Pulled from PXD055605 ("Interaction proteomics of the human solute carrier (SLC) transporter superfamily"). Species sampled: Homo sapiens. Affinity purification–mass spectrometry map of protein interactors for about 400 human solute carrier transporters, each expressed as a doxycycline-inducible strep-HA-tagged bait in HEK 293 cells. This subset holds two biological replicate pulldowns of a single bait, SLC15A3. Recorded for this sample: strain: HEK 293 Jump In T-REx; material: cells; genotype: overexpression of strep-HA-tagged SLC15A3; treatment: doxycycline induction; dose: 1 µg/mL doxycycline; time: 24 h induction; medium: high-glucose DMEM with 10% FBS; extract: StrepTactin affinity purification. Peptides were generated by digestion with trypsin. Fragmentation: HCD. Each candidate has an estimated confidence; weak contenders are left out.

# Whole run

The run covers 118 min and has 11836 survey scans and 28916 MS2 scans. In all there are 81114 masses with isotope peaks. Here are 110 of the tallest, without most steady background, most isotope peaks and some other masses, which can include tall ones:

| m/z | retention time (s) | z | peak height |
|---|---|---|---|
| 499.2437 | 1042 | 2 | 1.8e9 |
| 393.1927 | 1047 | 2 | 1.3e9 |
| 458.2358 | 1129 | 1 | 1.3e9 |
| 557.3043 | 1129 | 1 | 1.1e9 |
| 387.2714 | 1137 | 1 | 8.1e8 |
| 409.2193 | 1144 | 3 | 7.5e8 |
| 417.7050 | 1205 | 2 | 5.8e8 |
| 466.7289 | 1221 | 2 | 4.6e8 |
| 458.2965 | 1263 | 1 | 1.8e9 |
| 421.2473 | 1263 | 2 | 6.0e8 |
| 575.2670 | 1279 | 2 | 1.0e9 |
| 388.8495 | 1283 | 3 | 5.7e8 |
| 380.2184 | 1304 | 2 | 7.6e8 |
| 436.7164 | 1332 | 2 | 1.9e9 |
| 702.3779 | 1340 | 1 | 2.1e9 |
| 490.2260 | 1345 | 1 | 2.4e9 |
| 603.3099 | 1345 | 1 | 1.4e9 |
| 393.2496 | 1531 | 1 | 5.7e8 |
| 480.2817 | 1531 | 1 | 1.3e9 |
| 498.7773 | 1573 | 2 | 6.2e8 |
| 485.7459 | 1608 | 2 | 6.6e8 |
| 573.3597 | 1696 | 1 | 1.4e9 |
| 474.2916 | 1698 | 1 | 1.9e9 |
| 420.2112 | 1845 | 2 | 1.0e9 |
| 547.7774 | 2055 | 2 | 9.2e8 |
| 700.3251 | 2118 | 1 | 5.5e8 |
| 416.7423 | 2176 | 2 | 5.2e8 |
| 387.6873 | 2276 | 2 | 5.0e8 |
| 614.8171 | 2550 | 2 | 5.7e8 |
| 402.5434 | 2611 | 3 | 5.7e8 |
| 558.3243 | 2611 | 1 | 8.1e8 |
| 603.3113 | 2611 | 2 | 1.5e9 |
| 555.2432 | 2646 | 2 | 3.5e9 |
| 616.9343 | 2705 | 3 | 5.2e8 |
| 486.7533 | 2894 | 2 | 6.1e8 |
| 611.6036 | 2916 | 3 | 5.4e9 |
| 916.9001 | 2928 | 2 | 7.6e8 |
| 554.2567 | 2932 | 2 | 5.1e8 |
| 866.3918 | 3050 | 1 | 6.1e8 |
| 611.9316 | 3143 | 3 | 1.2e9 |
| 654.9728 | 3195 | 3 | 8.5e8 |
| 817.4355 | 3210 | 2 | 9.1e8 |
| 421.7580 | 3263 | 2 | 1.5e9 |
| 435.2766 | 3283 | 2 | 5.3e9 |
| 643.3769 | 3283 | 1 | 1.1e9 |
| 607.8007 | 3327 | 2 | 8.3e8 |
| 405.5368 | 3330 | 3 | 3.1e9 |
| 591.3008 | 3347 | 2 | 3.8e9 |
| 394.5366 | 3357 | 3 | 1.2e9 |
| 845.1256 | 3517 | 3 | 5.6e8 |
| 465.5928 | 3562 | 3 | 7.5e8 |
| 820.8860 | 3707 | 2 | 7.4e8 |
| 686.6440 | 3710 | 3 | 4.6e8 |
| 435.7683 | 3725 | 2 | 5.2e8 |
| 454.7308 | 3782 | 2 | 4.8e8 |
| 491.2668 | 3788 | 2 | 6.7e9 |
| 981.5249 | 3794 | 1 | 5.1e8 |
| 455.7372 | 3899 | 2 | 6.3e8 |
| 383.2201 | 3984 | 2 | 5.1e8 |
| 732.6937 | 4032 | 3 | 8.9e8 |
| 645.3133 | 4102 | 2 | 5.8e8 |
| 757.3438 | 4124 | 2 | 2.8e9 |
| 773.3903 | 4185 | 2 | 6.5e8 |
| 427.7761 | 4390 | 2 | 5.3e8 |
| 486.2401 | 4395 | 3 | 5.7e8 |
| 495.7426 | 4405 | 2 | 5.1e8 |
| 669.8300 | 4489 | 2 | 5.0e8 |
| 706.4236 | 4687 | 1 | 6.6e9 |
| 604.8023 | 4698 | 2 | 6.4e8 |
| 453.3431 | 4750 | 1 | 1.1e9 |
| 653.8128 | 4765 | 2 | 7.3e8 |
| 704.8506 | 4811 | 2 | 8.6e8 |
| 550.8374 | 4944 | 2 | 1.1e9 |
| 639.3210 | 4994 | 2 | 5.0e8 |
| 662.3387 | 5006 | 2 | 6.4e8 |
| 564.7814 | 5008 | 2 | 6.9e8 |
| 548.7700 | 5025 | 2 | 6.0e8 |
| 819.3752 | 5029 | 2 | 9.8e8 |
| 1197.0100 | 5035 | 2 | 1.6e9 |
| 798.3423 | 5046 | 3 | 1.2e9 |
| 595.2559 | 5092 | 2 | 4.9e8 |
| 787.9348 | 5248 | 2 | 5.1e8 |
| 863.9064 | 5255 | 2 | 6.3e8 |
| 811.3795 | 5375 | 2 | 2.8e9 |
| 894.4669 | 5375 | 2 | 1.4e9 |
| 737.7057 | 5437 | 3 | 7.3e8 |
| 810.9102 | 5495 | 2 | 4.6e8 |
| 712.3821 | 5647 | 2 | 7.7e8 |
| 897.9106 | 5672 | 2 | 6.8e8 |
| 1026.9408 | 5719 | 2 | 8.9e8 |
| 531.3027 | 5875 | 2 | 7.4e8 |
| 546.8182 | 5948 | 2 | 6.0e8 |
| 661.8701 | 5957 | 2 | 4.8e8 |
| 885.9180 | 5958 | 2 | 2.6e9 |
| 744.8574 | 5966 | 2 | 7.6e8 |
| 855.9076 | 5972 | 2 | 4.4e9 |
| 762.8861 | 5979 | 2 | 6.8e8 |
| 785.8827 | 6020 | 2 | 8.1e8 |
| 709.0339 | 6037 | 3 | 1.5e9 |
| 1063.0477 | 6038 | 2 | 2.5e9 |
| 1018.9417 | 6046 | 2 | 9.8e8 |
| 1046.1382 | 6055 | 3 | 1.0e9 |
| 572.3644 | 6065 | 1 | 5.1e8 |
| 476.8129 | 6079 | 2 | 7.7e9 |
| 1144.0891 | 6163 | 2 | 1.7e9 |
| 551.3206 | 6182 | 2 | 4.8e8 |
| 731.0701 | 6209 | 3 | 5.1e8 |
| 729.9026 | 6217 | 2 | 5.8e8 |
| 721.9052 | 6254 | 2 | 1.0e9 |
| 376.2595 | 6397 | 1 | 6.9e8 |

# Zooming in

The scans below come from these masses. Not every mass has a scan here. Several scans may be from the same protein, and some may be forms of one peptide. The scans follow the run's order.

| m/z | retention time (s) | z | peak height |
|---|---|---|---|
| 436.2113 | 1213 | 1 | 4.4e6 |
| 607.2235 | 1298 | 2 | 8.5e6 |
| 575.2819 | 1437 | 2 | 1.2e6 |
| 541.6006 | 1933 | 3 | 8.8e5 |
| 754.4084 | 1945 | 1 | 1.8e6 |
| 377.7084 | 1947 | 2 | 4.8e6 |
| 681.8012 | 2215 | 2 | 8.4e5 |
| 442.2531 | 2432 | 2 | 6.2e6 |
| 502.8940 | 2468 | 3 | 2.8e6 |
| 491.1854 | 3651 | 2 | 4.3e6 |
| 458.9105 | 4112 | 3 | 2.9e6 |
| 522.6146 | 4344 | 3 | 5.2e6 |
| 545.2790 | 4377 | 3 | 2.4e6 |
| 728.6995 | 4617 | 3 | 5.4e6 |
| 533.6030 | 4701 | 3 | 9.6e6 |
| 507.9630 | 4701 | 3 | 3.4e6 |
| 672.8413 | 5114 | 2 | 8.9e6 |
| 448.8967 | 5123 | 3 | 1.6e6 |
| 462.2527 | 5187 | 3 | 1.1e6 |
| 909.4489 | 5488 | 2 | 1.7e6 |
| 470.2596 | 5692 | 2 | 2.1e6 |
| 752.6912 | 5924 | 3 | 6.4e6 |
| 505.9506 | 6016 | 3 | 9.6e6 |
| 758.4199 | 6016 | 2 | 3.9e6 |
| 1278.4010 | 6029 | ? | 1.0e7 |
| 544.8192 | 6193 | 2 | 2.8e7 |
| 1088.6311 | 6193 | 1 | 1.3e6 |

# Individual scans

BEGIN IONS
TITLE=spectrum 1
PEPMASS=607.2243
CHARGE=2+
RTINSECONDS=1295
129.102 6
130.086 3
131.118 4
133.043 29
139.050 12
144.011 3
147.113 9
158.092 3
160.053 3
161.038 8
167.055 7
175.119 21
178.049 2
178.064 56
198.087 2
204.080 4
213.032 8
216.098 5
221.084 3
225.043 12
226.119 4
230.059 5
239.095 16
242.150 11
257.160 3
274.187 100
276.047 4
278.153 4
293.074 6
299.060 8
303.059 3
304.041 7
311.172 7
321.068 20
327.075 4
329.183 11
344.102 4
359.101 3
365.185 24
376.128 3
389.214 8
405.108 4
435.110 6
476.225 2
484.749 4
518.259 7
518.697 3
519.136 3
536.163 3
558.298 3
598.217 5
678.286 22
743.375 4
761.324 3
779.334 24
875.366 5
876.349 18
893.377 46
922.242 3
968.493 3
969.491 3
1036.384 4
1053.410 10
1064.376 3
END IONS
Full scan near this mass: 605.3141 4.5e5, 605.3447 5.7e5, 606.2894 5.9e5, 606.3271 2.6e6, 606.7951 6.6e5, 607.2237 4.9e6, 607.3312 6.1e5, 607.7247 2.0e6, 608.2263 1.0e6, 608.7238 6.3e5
Labelled peaks: 133.043 is a1; 158.092 is y1-NH3; 175.119 is y1; 198.087 is NT-H2O internal; 216.098 is NT internal; 257.160 is y2-NH3; 274.187 is y2; 293.074 is a2; 303.059 is b2-H2O; 321.068 is b2; 376.128 is C[Carbamidomethyl]NT internal; 389.214 is y3; 405.108 is C[Carbamidomethyl]ED internal; 435.110 is b3; 518.259 is y4; 518.697 is y8-NH3^2; 519.136 is b4-NH3; 536.163 is b4; 598.217 is prec-H2O^2; 678.286 is y5; 761.324 is y6-H2O; 779.334 is y6; 875.366 is y7-H2O; 876.349 is y7-NH3; 893.377 is y7; 922.242 is b7-H2O; 1036.384 is y8-NH3; 1053.410 is y8
Possible identities:
* C[Carbamidomethyl]C[Carbamidomethyl]NTC[Carbamidomethyl]EDVR | 0.99
Source protein: Endoplasmic reticulum-Golgi intermediate compartment protein 3 (ERGIC3, Q9Y282)

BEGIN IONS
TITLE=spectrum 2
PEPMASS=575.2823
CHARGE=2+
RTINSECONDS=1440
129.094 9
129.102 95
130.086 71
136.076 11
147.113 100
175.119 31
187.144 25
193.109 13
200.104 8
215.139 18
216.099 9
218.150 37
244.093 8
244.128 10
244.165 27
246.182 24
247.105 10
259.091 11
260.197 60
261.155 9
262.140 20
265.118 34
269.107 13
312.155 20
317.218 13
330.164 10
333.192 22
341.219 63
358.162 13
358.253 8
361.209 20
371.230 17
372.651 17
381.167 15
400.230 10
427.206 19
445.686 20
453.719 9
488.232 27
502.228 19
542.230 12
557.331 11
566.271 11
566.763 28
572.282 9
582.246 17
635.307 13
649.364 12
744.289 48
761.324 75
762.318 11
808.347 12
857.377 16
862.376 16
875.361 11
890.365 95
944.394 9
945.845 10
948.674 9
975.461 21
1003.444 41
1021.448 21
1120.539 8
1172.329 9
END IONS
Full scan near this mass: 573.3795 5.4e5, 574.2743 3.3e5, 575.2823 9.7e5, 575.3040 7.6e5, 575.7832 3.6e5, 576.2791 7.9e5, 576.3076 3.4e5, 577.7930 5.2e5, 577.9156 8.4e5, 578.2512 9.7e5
Labelled peaks: 129.102 is y1-H2O; 130.086 is y1-NH3; 147.113 is y1; 244.128 is b2; 260.197 is y2; 358.162 is DEL internal; 371.230 is y3-H2O; 372.651 is b6-NH3^2; 381.167 is b6^2; 400.230 is b3; 445.686 is b7^2; 453.719 is y7^2; 502.228 is b8^2; 566.271 is prec-H2O^2; 566.763 is prec-NH3^2; 635.307 is y5; 744.289 is b6-NH3; 761.324 is b6; 862.376 is a7; 890.365 is b7; 1003.444 is b8
Possible identities:
* KDRDMDELK | 0.99
Source protein: Sodium/potassium-transporting ATPase subunit alpha-1 (ATP1A1, P05023)

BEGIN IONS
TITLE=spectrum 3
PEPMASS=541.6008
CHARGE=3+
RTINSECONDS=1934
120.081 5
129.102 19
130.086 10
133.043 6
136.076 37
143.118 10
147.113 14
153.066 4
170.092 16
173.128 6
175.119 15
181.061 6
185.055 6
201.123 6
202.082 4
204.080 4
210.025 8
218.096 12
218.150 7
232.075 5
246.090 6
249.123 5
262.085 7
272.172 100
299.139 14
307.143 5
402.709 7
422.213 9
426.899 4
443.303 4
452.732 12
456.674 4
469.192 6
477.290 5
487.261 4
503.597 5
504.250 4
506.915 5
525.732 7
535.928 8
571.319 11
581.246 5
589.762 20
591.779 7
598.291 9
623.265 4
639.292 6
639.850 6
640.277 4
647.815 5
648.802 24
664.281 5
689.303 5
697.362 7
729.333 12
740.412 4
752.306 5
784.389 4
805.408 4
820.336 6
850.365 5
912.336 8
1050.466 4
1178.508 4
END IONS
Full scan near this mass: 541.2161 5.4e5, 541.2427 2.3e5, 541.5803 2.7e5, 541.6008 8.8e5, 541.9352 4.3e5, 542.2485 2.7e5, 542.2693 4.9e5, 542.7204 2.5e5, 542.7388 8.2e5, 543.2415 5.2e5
Labelled peaks: 129.102 is y1-H2O; 130.086 is y1-NH3; 147.113 is y1; 201.123 is y2-NH3; 202.082 is a2; 218.150 is y2; 426.899 is y11^3; 469.192 is b8^2; 525.732 is b9^2; 535.928 is prec-NH3^3; 571.319 is y10^2; 581.246 is b10-NH3^2; 589.762 is b10^2; 639.292 is b11^2; 639.850 is y11^2; 697.362 is y12^2; 1050.466 is b9; 1178.508 is b10
Possible identities:
* DNDHSRPDIQVQAK | 0.99
Source protein: Probable arginine--tRNA ligase, mitochondrial (RARS2, Q5T160)

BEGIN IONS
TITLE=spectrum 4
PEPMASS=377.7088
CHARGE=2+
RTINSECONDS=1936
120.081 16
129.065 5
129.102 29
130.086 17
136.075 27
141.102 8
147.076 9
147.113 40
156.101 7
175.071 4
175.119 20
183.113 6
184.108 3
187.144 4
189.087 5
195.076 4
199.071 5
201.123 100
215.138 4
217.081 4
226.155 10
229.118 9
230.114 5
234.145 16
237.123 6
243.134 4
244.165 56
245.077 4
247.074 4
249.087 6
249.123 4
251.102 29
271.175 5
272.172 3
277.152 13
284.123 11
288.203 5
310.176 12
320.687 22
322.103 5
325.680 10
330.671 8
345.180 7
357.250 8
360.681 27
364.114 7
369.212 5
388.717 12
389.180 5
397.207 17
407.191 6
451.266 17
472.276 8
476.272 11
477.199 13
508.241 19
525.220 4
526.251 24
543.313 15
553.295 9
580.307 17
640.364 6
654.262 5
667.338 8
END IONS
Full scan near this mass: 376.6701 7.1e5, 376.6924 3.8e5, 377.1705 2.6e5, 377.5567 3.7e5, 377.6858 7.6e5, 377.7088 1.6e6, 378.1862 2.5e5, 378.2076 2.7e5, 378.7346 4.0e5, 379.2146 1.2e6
Labelled peaks: 129.102 is y1-H2O; 130.086 is y1-NH3; 147.113 is y1; 184.108 is a2; 195.076 is b2-NH3; 226.155 is y2-H2O; 244.165 is y2; 284.123 is PAD internal; 320.687 is y6^2; 357.250 is y3; 397.207 is PADL internal; 472.276 is y4; 543.313 is y5; 640.364 is y6
Possible identities:
* NPADLPK | 0.99
Source protein: Elongation factor 2 (EEF2, P13639)

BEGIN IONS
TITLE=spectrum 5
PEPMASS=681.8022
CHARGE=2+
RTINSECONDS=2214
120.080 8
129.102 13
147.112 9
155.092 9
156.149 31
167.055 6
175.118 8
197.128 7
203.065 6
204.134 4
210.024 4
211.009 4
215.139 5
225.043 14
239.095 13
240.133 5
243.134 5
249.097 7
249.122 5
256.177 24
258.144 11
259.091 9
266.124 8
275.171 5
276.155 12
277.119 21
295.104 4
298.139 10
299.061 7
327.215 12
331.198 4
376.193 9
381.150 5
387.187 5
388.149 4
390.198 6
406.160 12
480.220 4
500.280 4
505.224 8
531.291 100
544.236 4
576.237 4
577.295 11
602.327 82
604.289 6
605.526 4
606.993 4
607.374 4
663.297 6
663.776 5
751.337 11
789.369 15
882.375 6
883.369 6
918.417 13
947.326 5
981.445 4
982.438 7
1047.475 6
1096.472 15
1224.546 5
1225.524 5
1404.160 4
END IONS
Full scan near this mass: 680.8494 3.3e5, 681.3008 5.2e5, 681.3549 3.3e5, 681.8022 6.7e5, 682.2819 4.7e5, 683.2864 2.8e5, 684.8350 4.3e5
Labelled peaks: 129.102 is y1-H2O; 147.112 is y1; 203.065 is b2; 204.134 is y2; 258.144 is y3-NH3; 275.171 is y3; 298.139 is b3-H2O; 390.198 is y4; 505.224 is y5; 604.289 is y6; 789.369 is y8; 918.417 is y9
Possible identities:
* DSLEEGQVDDAGK | 0.90
Source protein: Transmembrane and coiled-coil domains protein 1 (TMCC1, O94876)

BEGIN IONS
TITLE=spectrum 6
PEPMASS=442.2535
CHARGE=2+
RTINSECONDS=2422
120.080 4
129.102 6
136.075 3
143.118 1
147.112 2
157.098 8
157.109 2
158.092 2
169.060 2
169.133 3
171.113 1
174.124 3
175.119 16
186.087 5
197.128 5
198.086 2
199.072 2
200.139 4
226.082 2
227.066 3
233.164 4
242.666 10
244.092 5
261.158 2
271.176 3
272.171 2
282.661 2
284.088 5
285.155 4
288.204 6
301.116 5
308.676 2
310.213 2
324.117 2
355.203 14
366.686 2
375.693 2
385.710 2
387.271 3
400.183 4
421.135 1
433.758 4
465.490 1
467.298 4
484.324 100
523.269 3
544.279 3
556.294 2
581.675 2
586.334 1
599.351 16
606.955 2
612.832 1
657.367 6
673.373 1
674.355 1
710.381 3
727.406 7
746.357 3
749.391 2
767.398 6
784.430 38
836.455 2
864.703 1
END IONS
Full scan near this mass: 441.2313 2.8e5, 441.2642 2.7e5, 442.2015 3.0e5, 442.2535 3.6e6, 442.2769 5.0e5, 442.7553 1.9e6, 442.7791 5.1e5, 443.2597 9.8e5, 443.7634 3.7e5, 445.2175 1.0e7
Labelled peaks: 129.102 is a2; 157.098 is b2; 157.109 is y1-H2O; 158.092 is y1-NH3; 169.133 is PV-CO internal; 175.119 is y1; 186.087 is GQ internal; 197.128 is PV internal; 242.666 is y4^2; 244.092 is QD internal; 271.176 is y2-NH3; 285.155 is b3; 288.204 is y2; 301.116 is GQD internal; 310.213 is PVL internal; 355.203 is y6-H2O^2; 387.271 is y3; 400.183 is b4; 467.298 is y4-NH3; 484.324 is y4; 599.351 is y5; 710.381 is y6-NH3; 727.406 is y6; 767.398 is y7-NH3; 784.430 is y7
Possible identities:
* VGQDPVLR | 0.99
Source protein: Single-stranded DNA-binding protein, mitochondrial (SSBP1, Q04837)

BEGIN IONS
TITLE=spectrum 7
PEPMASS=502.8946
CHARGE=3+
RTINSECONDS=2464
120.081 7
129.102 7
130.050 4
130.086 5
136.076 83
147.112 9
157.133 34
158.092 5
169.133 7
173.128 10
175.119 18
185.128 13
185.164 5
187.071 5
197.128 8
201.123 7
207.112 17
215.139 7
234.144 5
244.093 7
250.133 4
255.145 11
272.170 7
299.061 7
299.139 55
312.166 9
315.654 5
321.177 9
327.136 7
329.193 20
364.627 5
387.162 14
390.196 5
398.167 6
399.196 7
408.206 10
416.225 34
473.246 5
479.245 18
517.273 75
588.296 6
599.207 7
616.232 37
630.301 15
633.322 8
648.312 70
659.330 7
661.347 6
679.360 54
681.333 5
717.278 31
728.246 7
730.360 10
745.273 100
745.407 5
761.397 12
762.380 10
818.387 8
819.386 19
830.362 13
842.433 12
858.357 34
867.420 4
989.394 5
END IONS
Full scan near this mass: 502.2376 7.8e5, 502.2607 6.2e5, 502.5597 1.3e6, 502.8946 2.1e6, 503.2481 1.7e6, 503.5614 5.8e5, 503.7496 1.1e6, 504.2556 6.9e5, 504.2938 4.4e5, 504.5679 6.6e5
Labelled peaks: 158.092 is y1-NH3; 175.119 is y1; 244.093 is NE internal; 250.133 is y5-H2O^2; 255.145 is y2-NH3; 272.170 is y2; 312.166 is y3-NH3; 315.654 is y6-H2O^2; 329.193 is y3; 364.627 is b6-NH3^2; 387.162 is b3; 399.196 is y4-NH3; 416.225 is y4; 517.273 is y5; 599.207 is b5-NH3; 616.232 is b5; 630.301 is y6-H2O; 648.312 is y6; 717.278 is a6; 728.246 is b6-NH3; 745.273 is b6; 761.397 is y7; 830.362 is a7; 858.357 is b7; 989.394 is b8
Possible identities:
* RDDDNELMTSGPR isolated at M+1 | 0.99
Source protein: Inositol 1,4,5-trisphosphate-gated calcium channel ITPR2 (ITPR2, Q14571)

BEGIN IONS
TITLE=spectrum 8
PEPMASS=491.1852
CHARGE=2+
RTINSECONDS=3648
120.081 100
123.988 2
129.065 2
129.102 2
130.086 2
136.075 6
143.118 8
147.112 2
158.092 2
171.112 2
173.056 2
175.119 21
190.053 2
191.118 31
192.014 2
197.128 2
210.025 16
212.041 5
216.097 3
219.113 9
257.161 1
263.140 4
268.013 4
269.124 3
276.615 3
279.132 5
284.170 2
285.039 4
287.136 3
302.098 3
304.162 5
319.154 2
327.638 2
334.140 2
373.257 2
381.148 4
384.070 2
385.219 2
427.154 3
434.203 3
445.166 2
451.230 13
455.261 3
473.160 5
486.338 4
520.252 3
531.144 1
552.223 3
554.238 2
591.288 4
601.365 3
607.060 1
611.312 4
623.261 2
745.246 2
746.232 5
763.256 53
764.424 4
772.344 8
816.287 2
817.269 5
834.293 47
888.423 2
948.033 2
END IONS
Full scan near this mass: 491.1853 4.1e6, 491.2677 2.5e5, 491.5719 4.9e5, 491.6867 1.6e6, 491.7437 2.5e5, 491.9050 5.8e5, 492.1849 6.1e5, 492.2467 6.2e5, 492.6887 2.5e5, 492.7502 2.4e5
Labelled peaks: none made
Possible identities: unknown

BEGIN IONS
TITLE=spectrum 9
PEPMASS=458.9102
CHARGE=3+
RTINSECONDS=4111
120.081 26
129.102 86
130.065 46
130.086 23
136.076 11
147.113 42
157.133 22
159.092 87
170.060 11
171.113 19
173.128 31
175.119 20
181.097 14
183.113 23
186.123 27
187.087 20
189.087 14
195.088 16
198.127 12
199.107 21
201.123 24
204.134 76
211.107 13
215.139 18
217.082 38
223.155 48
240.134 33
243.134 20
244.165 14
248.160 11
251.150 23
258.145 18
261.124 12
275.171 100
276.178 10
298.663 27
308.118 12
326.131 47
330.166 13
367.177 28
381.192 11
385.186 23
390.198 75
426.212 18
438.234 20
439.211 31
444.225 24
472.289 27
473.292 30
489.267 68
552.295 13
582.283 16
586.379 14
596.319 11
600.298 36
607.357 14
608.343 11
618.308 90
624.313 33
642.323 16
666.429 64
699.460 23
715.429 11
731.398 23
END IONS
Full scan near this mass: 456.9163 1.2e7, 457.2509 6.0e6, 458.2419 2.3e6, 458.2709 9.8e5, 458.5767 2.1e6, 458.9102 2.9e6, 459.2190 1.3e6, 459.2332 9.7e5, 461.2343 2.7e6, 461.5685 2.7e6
Labelled peaks: none made
Possible identities: no reliable match

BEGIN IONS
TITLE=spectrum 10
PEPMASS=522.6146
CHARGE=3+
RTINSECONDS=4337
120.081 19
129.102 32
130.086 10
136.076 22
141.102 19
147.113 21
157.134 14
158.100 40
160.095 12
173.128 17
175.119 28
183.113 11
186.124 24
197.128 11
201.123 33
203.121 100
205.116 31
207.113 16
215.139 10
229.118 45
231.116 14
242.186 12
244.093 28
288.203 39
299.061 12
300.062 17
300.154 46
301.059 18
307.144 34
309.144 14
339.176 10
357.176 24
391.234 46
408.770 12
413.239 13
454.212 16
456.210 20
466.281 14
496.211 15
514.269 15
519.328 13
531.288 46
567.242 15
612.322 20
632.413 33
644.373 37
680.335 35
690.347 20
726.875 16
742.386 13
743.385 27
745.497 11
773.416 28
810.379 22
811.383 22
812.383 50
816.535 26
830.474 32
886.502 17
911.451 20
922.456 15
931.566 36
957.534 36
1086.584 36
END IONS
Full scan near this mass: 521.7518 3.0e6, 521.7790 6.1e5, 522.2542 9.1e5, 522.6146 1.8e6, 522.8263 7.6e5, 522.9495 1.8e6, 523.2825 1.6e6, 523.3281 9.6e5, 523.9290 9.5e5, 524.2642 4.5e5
Labelled peaks: 173.128 is a2; 175.119 is y1; 183.113 is b2-H2O; 201.123 is b2; 288.203 is y2; 357.176 is EIN internal; 531.288 is y4; 612.322 is y10^2; 644.373 is y5; 680.335 is b7; 726.875 is y13^2; 773.416 is y6; 886.502 is y7; 922.456 is b9; 957.534 is y8; 1086.584 is y9
Possible identities:
* ISAAHEALEINEIR | 0.99
Source protein: Suppressor of tumorigenicity 7 protein (ST7, Q9NRC1)
Looks chimeric with: IDAIIKPFK (2+, m/z 522.83): 147.113 is y1; 229.118 is b2; 300.154 is b3; 391.234 is y3; 413.239 is b4; 519.328 is y4; 632.413 is y5; 745.497 is y6; 816.535 is y7; 931.566 is y8

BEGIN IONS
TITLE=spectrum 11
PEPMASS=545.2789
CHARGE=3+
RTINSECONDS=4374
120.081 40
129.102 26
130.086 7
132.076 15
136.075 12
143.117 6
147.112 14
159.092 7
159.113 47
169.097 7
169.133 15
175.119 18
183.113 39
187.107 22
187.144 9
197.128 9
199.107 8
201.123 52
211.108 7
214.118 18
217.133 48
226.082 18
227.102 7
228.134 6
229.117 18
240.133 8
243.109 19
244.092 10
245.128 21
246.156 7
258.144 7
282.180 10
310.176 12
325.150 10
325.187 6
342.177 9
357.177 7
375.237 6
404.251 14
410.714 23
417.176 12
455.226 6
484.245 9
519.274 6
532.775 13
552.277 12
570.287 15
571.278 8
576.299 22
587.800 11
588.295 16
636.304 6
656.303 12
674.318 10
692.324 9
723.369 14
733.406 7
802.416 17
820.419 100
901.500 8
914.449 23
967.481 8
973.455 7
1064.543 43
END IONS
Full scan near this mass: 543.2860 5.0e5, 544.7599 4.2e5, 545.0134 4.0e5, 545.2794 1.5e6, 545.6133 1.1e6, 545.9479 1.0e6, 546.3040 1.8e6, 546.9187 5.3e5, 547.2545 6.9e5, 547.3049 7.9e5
Labelled peaks: 120.081 is immonium F; 129.102 is y1-H2O; 130.086 is y1-NH3; 147.112 is y1; 201.123 is a2; 211.108 is b2-H2O; 214.118 is VN internal; 217.133 is PF-CO internal; 229.117 is b2; 243.109 is NQ internal; 245.128 is PF internal; 258.144 is y2-H2O; 310.176 is b3-H2O; 342.177 is VNQ internal; 404.251 is y3; 410.714 is y7^2; 417.176 is PFGD internal; 484.245 is y8^2; 519.274 is y4; 532.775 is y9^2; 552.277 is b5-H2O; 570.287 is b5; 576.299 is y5; 587.800 is y10-H2O^2; 588.295 is y10-NH3^2; 674.318 is PFGDKE internal; 723.369 is y6; 802.416 is y7-H2O; 820.419 is y7; 967.481 is y8; 1064.543 is y9
Possible identities:
* EVVNQPFPFGDKEK | 0.99
Source protein: Inositol 1,4,5-trisphosphate-gated calcium channel ITPR2 (ITPR2, Q14571)

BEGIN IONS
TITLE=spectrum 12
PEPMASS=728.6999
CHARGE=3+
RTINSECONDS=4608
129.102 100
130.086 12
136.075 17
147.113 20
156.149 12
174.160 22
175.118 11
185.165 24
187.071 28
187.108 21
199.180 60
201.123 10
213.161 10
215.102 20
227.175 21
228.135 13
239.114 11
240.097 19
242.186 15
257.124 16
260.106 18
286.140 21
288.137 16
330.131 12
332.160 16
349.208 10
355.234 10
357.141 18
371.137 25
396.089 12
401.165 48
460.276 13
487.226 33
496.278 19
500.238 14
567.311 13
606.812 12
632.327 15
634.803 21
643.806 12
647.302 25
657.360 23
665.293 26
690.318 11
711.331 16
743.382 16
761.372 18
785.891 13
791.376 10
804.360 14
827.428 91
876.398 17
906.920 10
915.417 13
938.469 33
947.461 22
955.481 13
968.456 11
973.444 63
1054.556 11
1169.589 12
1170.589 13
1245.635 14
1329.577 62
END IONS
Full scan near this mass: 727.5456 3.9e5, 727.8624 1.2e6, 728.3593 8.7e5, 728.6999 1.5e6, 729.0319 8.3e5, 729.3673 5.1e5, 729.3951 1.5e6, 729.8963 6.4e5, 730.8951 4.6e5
Labelled peaks: 129.102 is y1-H2O; 130.086 is y1-NH3; 147.113 is y1; 199.180 is a2; 227.175 is b2; 242.186 is y2-H2O; 355.234 is b3; 357.141 is PGSD internal; 460.276 is y4; 487.226 is y9^2; 632.327 is y6; 665.293 is y13^2; 761.372 is y7; 785.891 is y15^2; 876.398 is y8; 906.920 is y17-NH3^2; 973.444 is y9; 1329.577 is y13
Possible identities:
* LLQQMLKPGSDPDEGDEALK | 0.99
Source protein: Inositol 1,4,5-trisphosphate-gated calcium channel ITPR2 (ITPR2, Q14571)

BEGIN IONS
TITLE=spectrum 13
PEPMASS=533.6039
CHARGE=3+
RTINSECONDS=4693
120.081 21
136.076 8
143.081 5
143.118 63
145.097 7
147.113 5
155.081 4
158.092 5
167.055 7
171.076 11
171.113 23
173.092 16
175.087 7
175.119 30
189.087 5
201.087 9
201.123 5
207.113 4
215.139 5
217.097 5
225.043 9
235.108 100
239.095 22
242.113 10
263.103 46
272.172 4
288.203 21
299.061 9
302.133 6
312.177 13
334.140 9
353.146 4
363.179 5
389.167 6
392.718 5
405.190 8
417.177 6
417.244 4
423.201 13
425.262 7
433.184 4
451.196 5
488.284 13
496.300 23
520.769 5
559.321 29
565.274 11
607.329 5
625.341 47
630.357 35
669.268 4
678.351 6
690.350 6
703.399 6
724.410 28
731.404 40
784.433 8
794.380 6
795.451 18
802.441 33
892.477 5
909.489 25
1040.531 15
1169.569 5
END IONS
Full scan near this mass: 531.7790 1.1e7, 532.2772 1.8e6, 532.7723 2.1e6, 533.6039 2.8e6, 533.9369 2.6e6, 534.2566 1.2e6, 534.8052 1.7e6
Labelled peaks: 143.118 is a2; 158.092 is y1-NH3; 171.113 is b2; 175.119 is y1; 302.133 is TAE internal; 312.177 is y2; 389.167 is STAE internal; 425.262 is y3; 496.300 is y4; 520.769 is y9^2; 607.329 is y5-H2O; 625.341 is y5; 724.410 is y6; 795.451 is y7; 909.489 is y8; 1040.531 is y9; 1169.569 is y10
Possible identities:
* GLSTAEMNAVEAIHR | 0.99
Source protein: Suppressor of tumorigenicity 7 protein (ST7, Q9NRC1)

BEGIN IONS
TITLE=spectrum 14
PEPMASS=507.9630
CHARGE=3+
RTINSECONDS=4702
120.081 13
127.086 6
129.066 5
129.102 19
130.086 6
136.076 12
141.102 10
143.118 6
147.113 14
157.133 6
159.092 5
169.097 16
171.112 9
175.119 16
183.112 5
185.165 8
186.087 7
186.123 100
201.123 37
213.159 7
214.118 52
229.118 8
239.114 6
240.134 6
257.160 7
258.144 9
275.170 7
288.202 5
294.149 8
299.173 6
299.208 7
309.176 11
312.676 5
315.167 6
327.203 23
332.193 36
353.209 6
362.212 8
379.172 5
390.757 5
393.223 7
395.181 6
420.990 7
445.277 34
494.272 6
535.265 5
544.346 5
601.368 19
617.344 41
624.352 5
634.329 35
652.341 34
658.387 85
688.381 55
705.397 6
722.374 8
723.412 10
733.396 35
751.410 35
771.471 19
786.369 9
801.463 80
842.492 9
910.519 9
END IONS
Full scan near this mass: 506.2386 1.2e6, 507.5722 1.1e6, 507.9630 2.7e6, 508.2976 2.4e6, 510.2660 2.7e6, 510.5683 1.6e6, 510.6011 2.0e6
Labelled peaks: 129.102 is a2; 130.086 is y1-NH3; 143.118 is LG-CO internal; 147.113 is y1; 171.112 is LG internal; 183.112 is TV-H2O internal; 185.165 is VL-CO internal; 186.087 is GQ internal; 201.123 is TV internal; 213.159 is VL internal; 214.118 is GGV internal; 239.114 is HT internal; 257.160 is y2-H2O; 258.144 is y2-NH3; 275.170 is y2; 299.173 is LGQ internal; 315.167 is y3-NH3; 327.203 is VLGG internal; 332.193 is y3; 393.223 is b4; 445.277 is y4; 494.272 is b5; 544.346 is y5; 601.368 is y6; 624.352 is b14^2; 634.329 is b7-H2O; 652.341 is b7; 658.387 is y7; 723.412 is a8; 733.396 is b8-H2O; 751.410 is b8; 771.471 is y8
Possible identities:
* VGVHTGTVLGGVLGQK | 0.99
Source protein: Adenylate cyclase type 3 (ADCY3, O60266)

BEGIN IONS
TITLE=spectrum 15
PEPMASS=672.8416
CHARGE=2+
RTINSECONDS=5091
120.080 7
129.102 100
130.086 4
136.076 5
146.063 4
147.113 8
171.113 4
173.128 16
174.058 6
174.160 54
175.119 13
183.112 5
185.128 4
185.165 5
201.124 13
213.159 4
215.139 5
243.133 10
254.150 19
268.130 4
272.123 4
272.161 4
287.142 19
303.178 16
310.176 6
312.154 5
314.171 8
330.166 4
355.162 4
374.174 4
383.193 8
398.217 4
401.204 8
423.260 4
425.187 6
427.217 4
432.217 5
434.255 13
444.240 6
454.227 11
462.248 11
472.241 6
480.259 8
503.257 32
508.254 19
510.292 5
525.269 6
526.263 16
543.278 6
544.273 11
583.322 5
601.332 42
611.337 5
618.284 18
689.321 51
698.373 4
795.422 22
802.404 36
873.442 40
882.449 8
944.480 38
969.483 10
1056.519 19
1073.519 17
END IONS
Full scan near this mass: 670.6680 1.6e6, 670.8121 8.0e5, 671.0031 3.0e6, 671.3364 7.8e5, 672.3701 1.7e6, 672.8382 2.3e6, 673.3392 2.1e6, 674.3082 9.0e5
Labelled peaks: 175.119 is y1; 254.150 is b3-H2O; 272.123 is EAA internal; 272.161 is b3; 303.178 is y2; 312.154 is SLE-H2O internal; 314.171 is LEA internal; 330.166 is SLE internal; 383.193 is b4-H2O; 401.204 is b4; 432.217 is y3; 454.227 is b5-H2O; 472.241 is b5; 503.257 is y4; 525.269 is b6-H2O; 543.278 is b6; 618.284 is y5; 689.321 is y6; 802.404 is y7; 873.442 is y8; 944.480 is y9; 1073.519 is y10
Possible identities:
* ASLEAAIADAEQR | 0.99
Source protein: Keratin, type II cytoskeletal 8 (KRT8, P05787) (or a close relative)

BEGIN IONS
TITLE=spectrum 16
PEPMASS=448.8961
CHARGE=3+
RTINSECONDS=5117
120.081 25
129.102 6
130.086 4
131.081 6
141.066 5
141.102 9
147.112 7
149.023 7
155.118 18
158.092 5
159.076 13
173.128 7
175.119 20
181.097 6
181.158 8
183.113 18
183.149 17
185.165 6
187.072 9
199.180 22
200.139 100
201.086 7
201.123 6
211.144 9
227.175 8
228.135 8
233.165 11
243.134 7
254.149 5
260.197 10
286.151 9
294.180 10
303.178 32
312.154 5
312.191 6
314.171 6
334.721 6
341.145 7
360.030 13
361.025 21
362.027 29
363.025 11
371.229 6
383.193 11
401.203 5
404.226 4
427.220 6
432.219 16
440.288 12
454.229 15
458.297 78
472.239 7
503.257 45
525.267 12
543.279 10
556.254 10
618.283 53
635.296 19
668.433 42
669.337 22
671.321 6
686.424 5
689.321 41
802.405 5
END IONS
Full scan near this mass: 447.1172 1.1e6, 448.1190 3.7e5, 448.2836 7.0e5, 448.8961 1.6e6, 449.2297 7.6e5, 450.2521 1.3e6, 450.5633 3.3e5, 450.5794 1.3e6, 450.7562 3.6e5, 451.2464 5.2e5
Same neutral mass as scan 15, in a different charge state and at about the same time. Shared peaks include that scan's b6, y1, y2, y3, y4, y5, y6 and y7.
Labelled peaks: 131.081 is a2; 141.066 is b2-H2O; 158.092 is y1-NH3; 159.076 is b2; 175.119 is y1; 254.149 is b3-H2O; 286.151 is y2-NH3; 303.178 is y2; 314.171 is LEA internal; 383.193 is b4-H2O; 401.203 is b4; 432.219 is y3; 454.229 is b5-H2O; 472.239 is b5; 503.257 is y4; 525.267 is b6-H2O; 543.279 is b6; 618.283 is y5; 689.321 is y6; 802.405 is y7
Possible identities:
* ASLEAAIADAEQR | 0.99
Source protein: Keratin, type II cytoskeletal 8 (KRT8, P05787) (or a close relative)

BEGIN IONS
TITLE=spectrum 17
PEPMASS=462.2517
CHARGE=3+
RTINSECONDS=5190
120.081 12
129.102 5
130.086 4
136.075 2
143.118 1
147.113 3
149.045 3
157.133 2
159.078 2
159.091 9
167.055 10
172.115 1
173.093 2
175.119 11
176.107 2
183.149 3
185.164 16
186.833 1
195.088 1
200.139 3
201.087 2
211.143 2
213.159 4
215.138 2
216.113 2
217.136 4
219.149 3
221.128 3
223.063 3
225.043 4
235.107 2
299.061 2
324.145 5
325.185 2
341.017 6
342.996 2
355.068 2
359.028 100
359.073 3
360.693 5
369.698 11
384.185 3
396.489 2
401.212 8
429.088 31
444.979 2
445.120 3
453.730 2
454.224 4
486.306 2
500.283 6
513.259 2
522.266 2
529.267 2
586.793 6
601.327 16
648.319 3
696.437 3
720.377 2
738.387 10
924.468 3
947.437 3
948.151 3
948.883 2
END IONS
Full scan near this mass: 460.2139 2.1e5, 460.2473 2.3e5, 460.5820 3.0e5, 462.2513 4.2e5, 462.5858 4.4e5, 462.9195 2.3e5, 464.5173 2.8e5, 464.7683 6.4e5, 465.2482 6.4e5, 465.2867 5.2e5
Labelled peaks: 120.081 is immonium F; 159.091 is immonium W; 175.119 is y1; 185.164 is a2; 213.159 is b2; 360.693 is y6-H2O^2; 369.698 is y6^2; 384.185 is y3-NH3; 401.212 is y3; 453.730 is y7-H2O^2; 454.224 is y7-NH3^2; 500.283 is y4; 513.259 is y8^2; 586.793 is y9^2; 601.327 is y5; 720.377 is y6-H2O; 738.387 is y6; 924.468 is y7
Possible identities:
* LVFTWHTVPER | 0.99
Source protein: Polypeptide N-acetylgalactosaminyltransferase 12 (GALNT12, Q8IXK2)

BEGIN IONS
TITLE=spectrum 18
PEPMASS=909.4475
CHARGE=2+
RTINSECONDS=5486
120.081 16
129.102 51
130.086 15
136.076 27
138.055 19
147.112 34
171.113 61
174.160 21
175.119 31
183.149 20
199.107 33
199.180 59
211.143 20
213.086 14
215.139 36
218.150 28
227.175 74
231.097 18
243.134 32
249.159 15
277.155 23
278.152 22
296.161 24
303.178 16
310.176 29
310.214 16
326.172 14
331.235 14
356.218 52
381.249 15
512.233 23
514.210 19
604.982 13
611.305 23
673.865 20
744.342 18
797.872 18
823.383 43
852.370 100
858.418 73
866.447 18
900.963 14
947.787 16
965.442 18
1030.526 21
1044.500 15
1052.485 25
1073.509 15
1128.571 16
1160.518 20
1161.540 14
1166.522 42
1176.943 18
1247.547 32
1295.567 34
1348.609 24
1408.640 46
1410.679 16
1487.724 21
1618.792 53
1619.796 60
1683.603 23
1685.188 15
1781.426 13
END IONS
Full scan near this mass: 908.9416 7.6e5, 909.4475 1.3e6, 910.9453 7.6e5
Labelled peaks: none made
Possible identities: not identified

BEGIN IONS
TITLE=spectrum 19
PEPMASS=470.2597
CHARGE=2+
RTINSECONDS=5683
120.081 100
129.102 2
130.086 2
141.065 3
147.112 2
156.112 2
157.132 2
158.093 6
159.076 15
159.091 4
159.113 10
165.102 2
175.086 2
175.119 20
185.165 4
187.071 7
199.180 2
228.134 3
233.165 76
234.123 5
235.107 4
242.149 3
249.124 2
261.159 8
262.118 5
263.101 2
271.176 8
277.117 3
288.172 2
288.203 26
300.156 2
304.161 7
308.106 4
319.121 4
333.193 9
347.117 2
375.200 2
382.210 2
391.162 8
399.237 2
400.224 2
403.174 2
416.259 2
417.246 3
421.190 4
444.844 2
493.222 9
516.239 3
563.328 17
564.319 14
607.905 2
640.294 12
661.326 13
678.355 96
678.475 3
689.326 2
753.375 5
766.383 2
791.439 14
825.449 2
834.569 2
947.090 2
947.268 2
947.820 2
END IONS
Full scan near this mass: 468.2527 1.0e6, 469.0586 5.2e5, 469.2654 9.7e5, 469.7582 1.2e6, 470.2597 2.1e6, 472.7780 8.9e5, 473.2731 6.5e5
Labelled peaks: none made
Possible identities: unassigned

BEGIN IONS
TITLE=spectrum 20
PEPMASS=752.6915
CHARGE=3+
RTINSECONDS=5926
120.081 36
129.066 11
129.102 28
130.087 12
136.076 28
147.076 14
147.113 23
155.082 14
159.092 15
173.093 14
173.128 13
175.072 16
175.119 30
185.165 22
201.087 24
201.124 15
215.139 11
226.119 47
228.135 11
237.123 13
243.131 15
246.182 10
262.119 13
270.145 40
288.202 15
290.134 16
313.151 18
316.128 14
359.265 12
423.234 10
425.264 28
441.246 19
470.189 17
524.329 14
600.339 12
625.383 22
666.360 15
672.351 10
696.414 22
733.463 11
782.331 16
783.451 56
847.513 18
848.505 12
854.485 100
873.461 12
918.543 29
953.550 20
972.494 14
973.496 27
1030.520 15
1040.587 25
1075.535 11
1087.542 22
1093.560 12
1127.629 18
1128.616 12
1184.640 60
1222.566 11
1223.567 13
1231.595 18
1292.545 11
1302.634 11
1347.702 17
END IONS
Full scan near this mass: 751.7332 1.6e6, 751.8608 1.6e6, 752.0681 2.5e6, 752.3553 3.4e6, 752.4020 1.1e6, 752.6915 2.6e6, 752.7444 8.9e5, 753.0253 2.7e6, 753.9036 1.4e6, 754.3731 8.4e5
Labelled peaks: 120.081 is immonium F; 136.076 is immonium Y; 147.076 is a2; 155.082 is AT-H2O internal; 173.093 is AT internal; 173.128 is SI-CO internal; 175.072 is b2; 175.119 is y1; 201.124 is SI internal; 262.119 is FN internal; 270.145 is b3-H2O; 288.202 is y2; 425.264 is y3; 524.329 is y4; 625.383 is y5; 696.414 is y6; 783.451 is y7; 854.485 is y8; 953.550 is y9; 1040.587 is y10; 1127.629 is y11; 1184.640 is y12; 1347.702 is y13
Possible identities:
* SSIEDDFNYGSSVASATVHIR isolated at M+1 | 0.99
Source protein: Protein lifeguard 4 (TMBIM4, Q9HC24)

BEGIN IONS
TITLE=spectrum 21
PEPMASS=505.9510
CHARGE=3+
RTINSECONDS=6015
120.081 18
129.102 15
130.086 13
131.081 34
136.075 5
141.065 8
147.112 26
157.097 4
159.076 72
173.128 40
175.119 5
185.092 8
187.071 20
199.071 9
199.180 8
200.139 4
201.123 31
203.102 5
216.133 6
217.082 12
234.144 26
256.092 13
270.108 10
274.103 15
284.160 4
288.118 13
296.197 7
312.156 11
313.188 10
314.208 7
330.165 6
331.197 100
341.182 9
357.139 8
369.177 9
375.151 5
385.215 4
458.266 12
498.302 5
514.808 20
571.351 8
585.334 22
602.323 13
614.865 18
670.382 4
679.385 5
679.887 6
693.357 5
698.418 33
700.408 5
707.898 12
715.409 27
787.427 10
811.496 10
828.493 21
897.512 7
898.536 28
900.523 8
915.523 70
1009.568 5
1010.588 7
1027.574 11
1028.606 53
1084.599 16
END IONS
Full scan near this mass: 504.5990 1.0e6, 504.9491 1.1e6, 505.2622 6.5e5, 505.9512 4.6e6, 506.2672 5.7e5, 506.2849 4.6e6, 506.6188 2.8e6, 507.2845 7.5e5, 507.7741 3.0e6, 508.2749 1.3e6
Labelled peaks: 129.102 is y1-H2O; 130.086 is y1-NH3; 131.081 is a2; 141.065 is b2-H2O; 147.112 is y1; 157.097 is y3-H2O^2; 159.076 is b2; 173.128 is SI-CO internal; 185.092 is PS internal; 187.071 is GE internal; 199.071 is ES-H2O internal; 201.123 is SI internal; 216.133 is y2-H2O; 217.082 is ES internal; 234.144 is y2; 256.092 is GES-H2O internal; 270.108 is b3-H2O; 274.103 is GES internal; 288.118 is b3; 296.197 is SIL-H2O internal; 312.156 is ESI-H2O internal; 313.188 is y3-H2O; 314.208 is SIL internal; 330.165 is ESI internal; 331.197 is y3; 357.139 is b4-H2O; 375.151 is b4; 458.266 is y8^2; 498.302 is LLRD internal; 514.808 is y9^2; 571.351 is y10^2; 602.323 is y5; 614.865 is y11^2; 670.382 is y12-H2O^2; 679.385 is y12^2; 679.887 is y12^2 M+1; 707.898 is y13^2; 715.409 is y6; 828.493 is y7; 897.512 is y8-H2O; 915.523 is y8; 1010.588 is y9-H2O; 1028.606 is y9
Possible identities:
* TGESILSLLRDPSK | 0.99
Source protein: Dol-P-Man:Man(5)GlcNAc(2)-PP-Dol alpha-1,3-mannosyltransferase (ALG3, Q92685)

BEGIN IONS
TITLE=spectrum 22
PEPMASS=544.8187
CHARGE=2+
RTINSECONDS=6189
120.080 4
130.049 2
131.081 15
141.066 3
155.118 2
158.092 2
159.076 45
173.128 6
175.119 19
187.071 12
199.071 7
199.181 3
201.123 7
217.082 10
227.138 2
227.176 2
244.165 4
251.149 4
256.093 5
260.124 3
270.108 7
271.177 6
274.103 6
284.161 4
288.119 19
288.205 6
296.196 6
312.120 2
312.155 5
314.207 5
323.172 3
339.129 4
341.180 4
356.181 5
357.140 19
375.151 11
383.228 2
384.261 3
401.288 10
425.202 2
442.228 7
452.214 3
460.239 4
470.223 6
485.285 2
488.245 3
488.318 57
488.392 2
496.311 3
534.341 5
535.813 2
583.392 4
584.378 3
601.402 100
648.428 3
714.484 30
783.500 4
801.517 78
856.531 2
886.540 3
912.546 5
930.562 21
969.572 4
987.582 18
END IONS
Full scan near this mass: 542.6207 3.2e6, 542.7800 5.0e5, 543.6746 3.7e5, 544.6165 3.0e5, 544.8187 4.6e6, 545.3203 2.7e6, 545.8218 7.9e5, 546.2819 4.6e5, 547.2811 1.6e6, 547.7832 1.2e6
Against scan 21, the neutral mass is about 427.21 Da lighter. Recurring here: scan 21's b2, b3 and b4. Shifted by that mass: that scan's y5 to 175.119 (y1 here), y6 to 288.205 (y2 here), y7 to 401.288 (y3 here), y8 to 488.318 (y4 here), y9 to 601.402 (y5 here).
Labelled peaks: 131.081 is a2; 141.066 is b2-H2O; 158.092 is y1-NH3; 159.076 is b2; 173.128 is SI-CO internal; 175.119 is y1; 187.071 is GE internal; 199.071 is ES-H2O internal; 199.181 is IL-CO internal; 201.123 is SI internal; 217.082 is ES internal; 227.176 is IL internal; 256.093 is GES-H2O internal; 260.124 is a3; 270.108 is b3-H2O; 271.177 is y2-NH3; 274.103 is GES internal; 288.119 is b3; 288.205 is y2; 296.196 is SIL-H2O internal; 314.207 is SIL internal; 357.140 is b4-H2O; 375.151 is b4; 384.261 is y3-NH3; 401.288 is y3; 470.223 is b5-H2O; 485.285 is y9-H2O^2; 488.318 is y4; 535.813 is prec-H2O^2; 583.392 is y5-H2O; 584.378 is y5-NH3; 601.402 is y5; 714.484 is y6; 801.517 is y7; 912.546 is y8-H2O; 930.562 is y8; 969.572 is y9-H2O; 987.582 is y9
Possible identities:
* TGESILSLLR | 0.99
Source protein: Dol-P-Man:Man(5)GlcNAc(2)-PP-Dol alpha-1,3-mannosyltransferase (ALG3, Q92685)

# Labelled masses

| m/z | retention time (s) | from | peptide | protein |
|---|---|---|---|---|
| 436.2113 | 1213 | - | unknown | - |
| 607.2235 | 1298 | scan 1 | C[Carbamidomethyl]C[Carbamidomethyl]NTC[Carbamidomethyl]EDVR | ERGIC3 |
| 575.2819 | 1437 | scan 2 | KDRDMDELK | ATP1A1 |
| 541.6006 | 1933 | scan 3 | DNDHSRPDIQVQAK | RARS2 |
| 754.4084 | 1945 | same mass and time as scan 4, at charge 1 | NPADLPK | EEF2 |
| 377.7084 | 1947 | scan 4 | NPADLPK | EEF2 |
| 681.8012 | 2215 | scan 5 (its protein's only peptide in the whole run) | DSLEEGQVDDAGK | TMCC1 (rests on one peptide) |
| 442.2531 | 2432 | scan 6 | VGQDPVLR | SSBP1 |
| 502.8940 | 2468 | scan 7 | RDDDNELMTSGPR isolated at M+1 | ITPR2 |
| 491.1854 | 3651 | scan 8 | unknown | - |
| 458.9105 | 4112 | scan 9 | unknown | - |
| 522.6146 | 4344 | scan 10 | ISAAHEALEINEIR | ST7 |
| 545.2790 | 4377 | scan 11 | EVVNQPFPFGDKEK | ITPR2 |
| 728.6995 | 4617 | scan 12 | LLQQMLKPGSDPDEGDEALK | ITPR2 |
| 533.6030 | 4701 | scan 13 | GLSTAEMNAVEAIHR | ST7 |
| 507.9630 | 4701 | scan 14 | VGVHTGTVLGGVLGQK | ADCY3 |
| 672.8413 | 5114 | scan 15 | ASLEAAIADAEQR | KRT8 (or a close relative) |
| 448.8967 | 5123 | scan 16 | ASLEAAIADAEQR | KRT8 (or a close relative) |
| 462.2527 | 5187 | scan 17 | LVFTWHTVPER | GALNT12 |
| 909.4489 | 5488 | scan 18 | unknown | - |
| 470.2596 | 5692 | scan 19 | unknown | - |
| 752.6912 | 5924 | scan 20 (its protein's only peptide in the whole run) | SSIEDDFNYGSSVASATVHIR isolated at M+1 | TMBIM4 (rests on one peptide) |
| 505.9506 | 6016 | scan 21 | TGESILSLLRDPSK | ALG3 |
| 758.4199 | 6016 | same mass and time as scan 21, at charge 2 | TGESILSLLRDPSK | ALG3 |
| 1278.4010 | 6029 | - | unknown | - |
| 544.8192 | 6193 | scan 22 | TGESILSLLR | ALG3 |
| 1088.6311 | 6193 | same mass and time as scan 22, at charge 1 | TGESILSLLR | ALG3 |

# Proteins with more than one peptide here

- Scans 7, 11 and 12: 3 peptides of Inositol 1,4,5-trisphosphate-gated calcium channel ITPR2 (ITPR2, Q14571). These scans cover residues 844-857, 1837-1849 and 2121-2140 of its 2701 residues.
- Scans 10 and 13: 2 peptides of Suppressor of tumorigenicity 7 protein (ST7, Q9NRC1). These scans cover residues 203-216 and 394-408 of its 585 residues.
- Scans 21 and 22: 2 peptides of Dol-P-Man:Man(5)GlcNAc(2)-PP-Dol alpha-1,3-mannosyltransferase (ALG3, Q92685). These scans cover residues 312-325 of its 438 residues.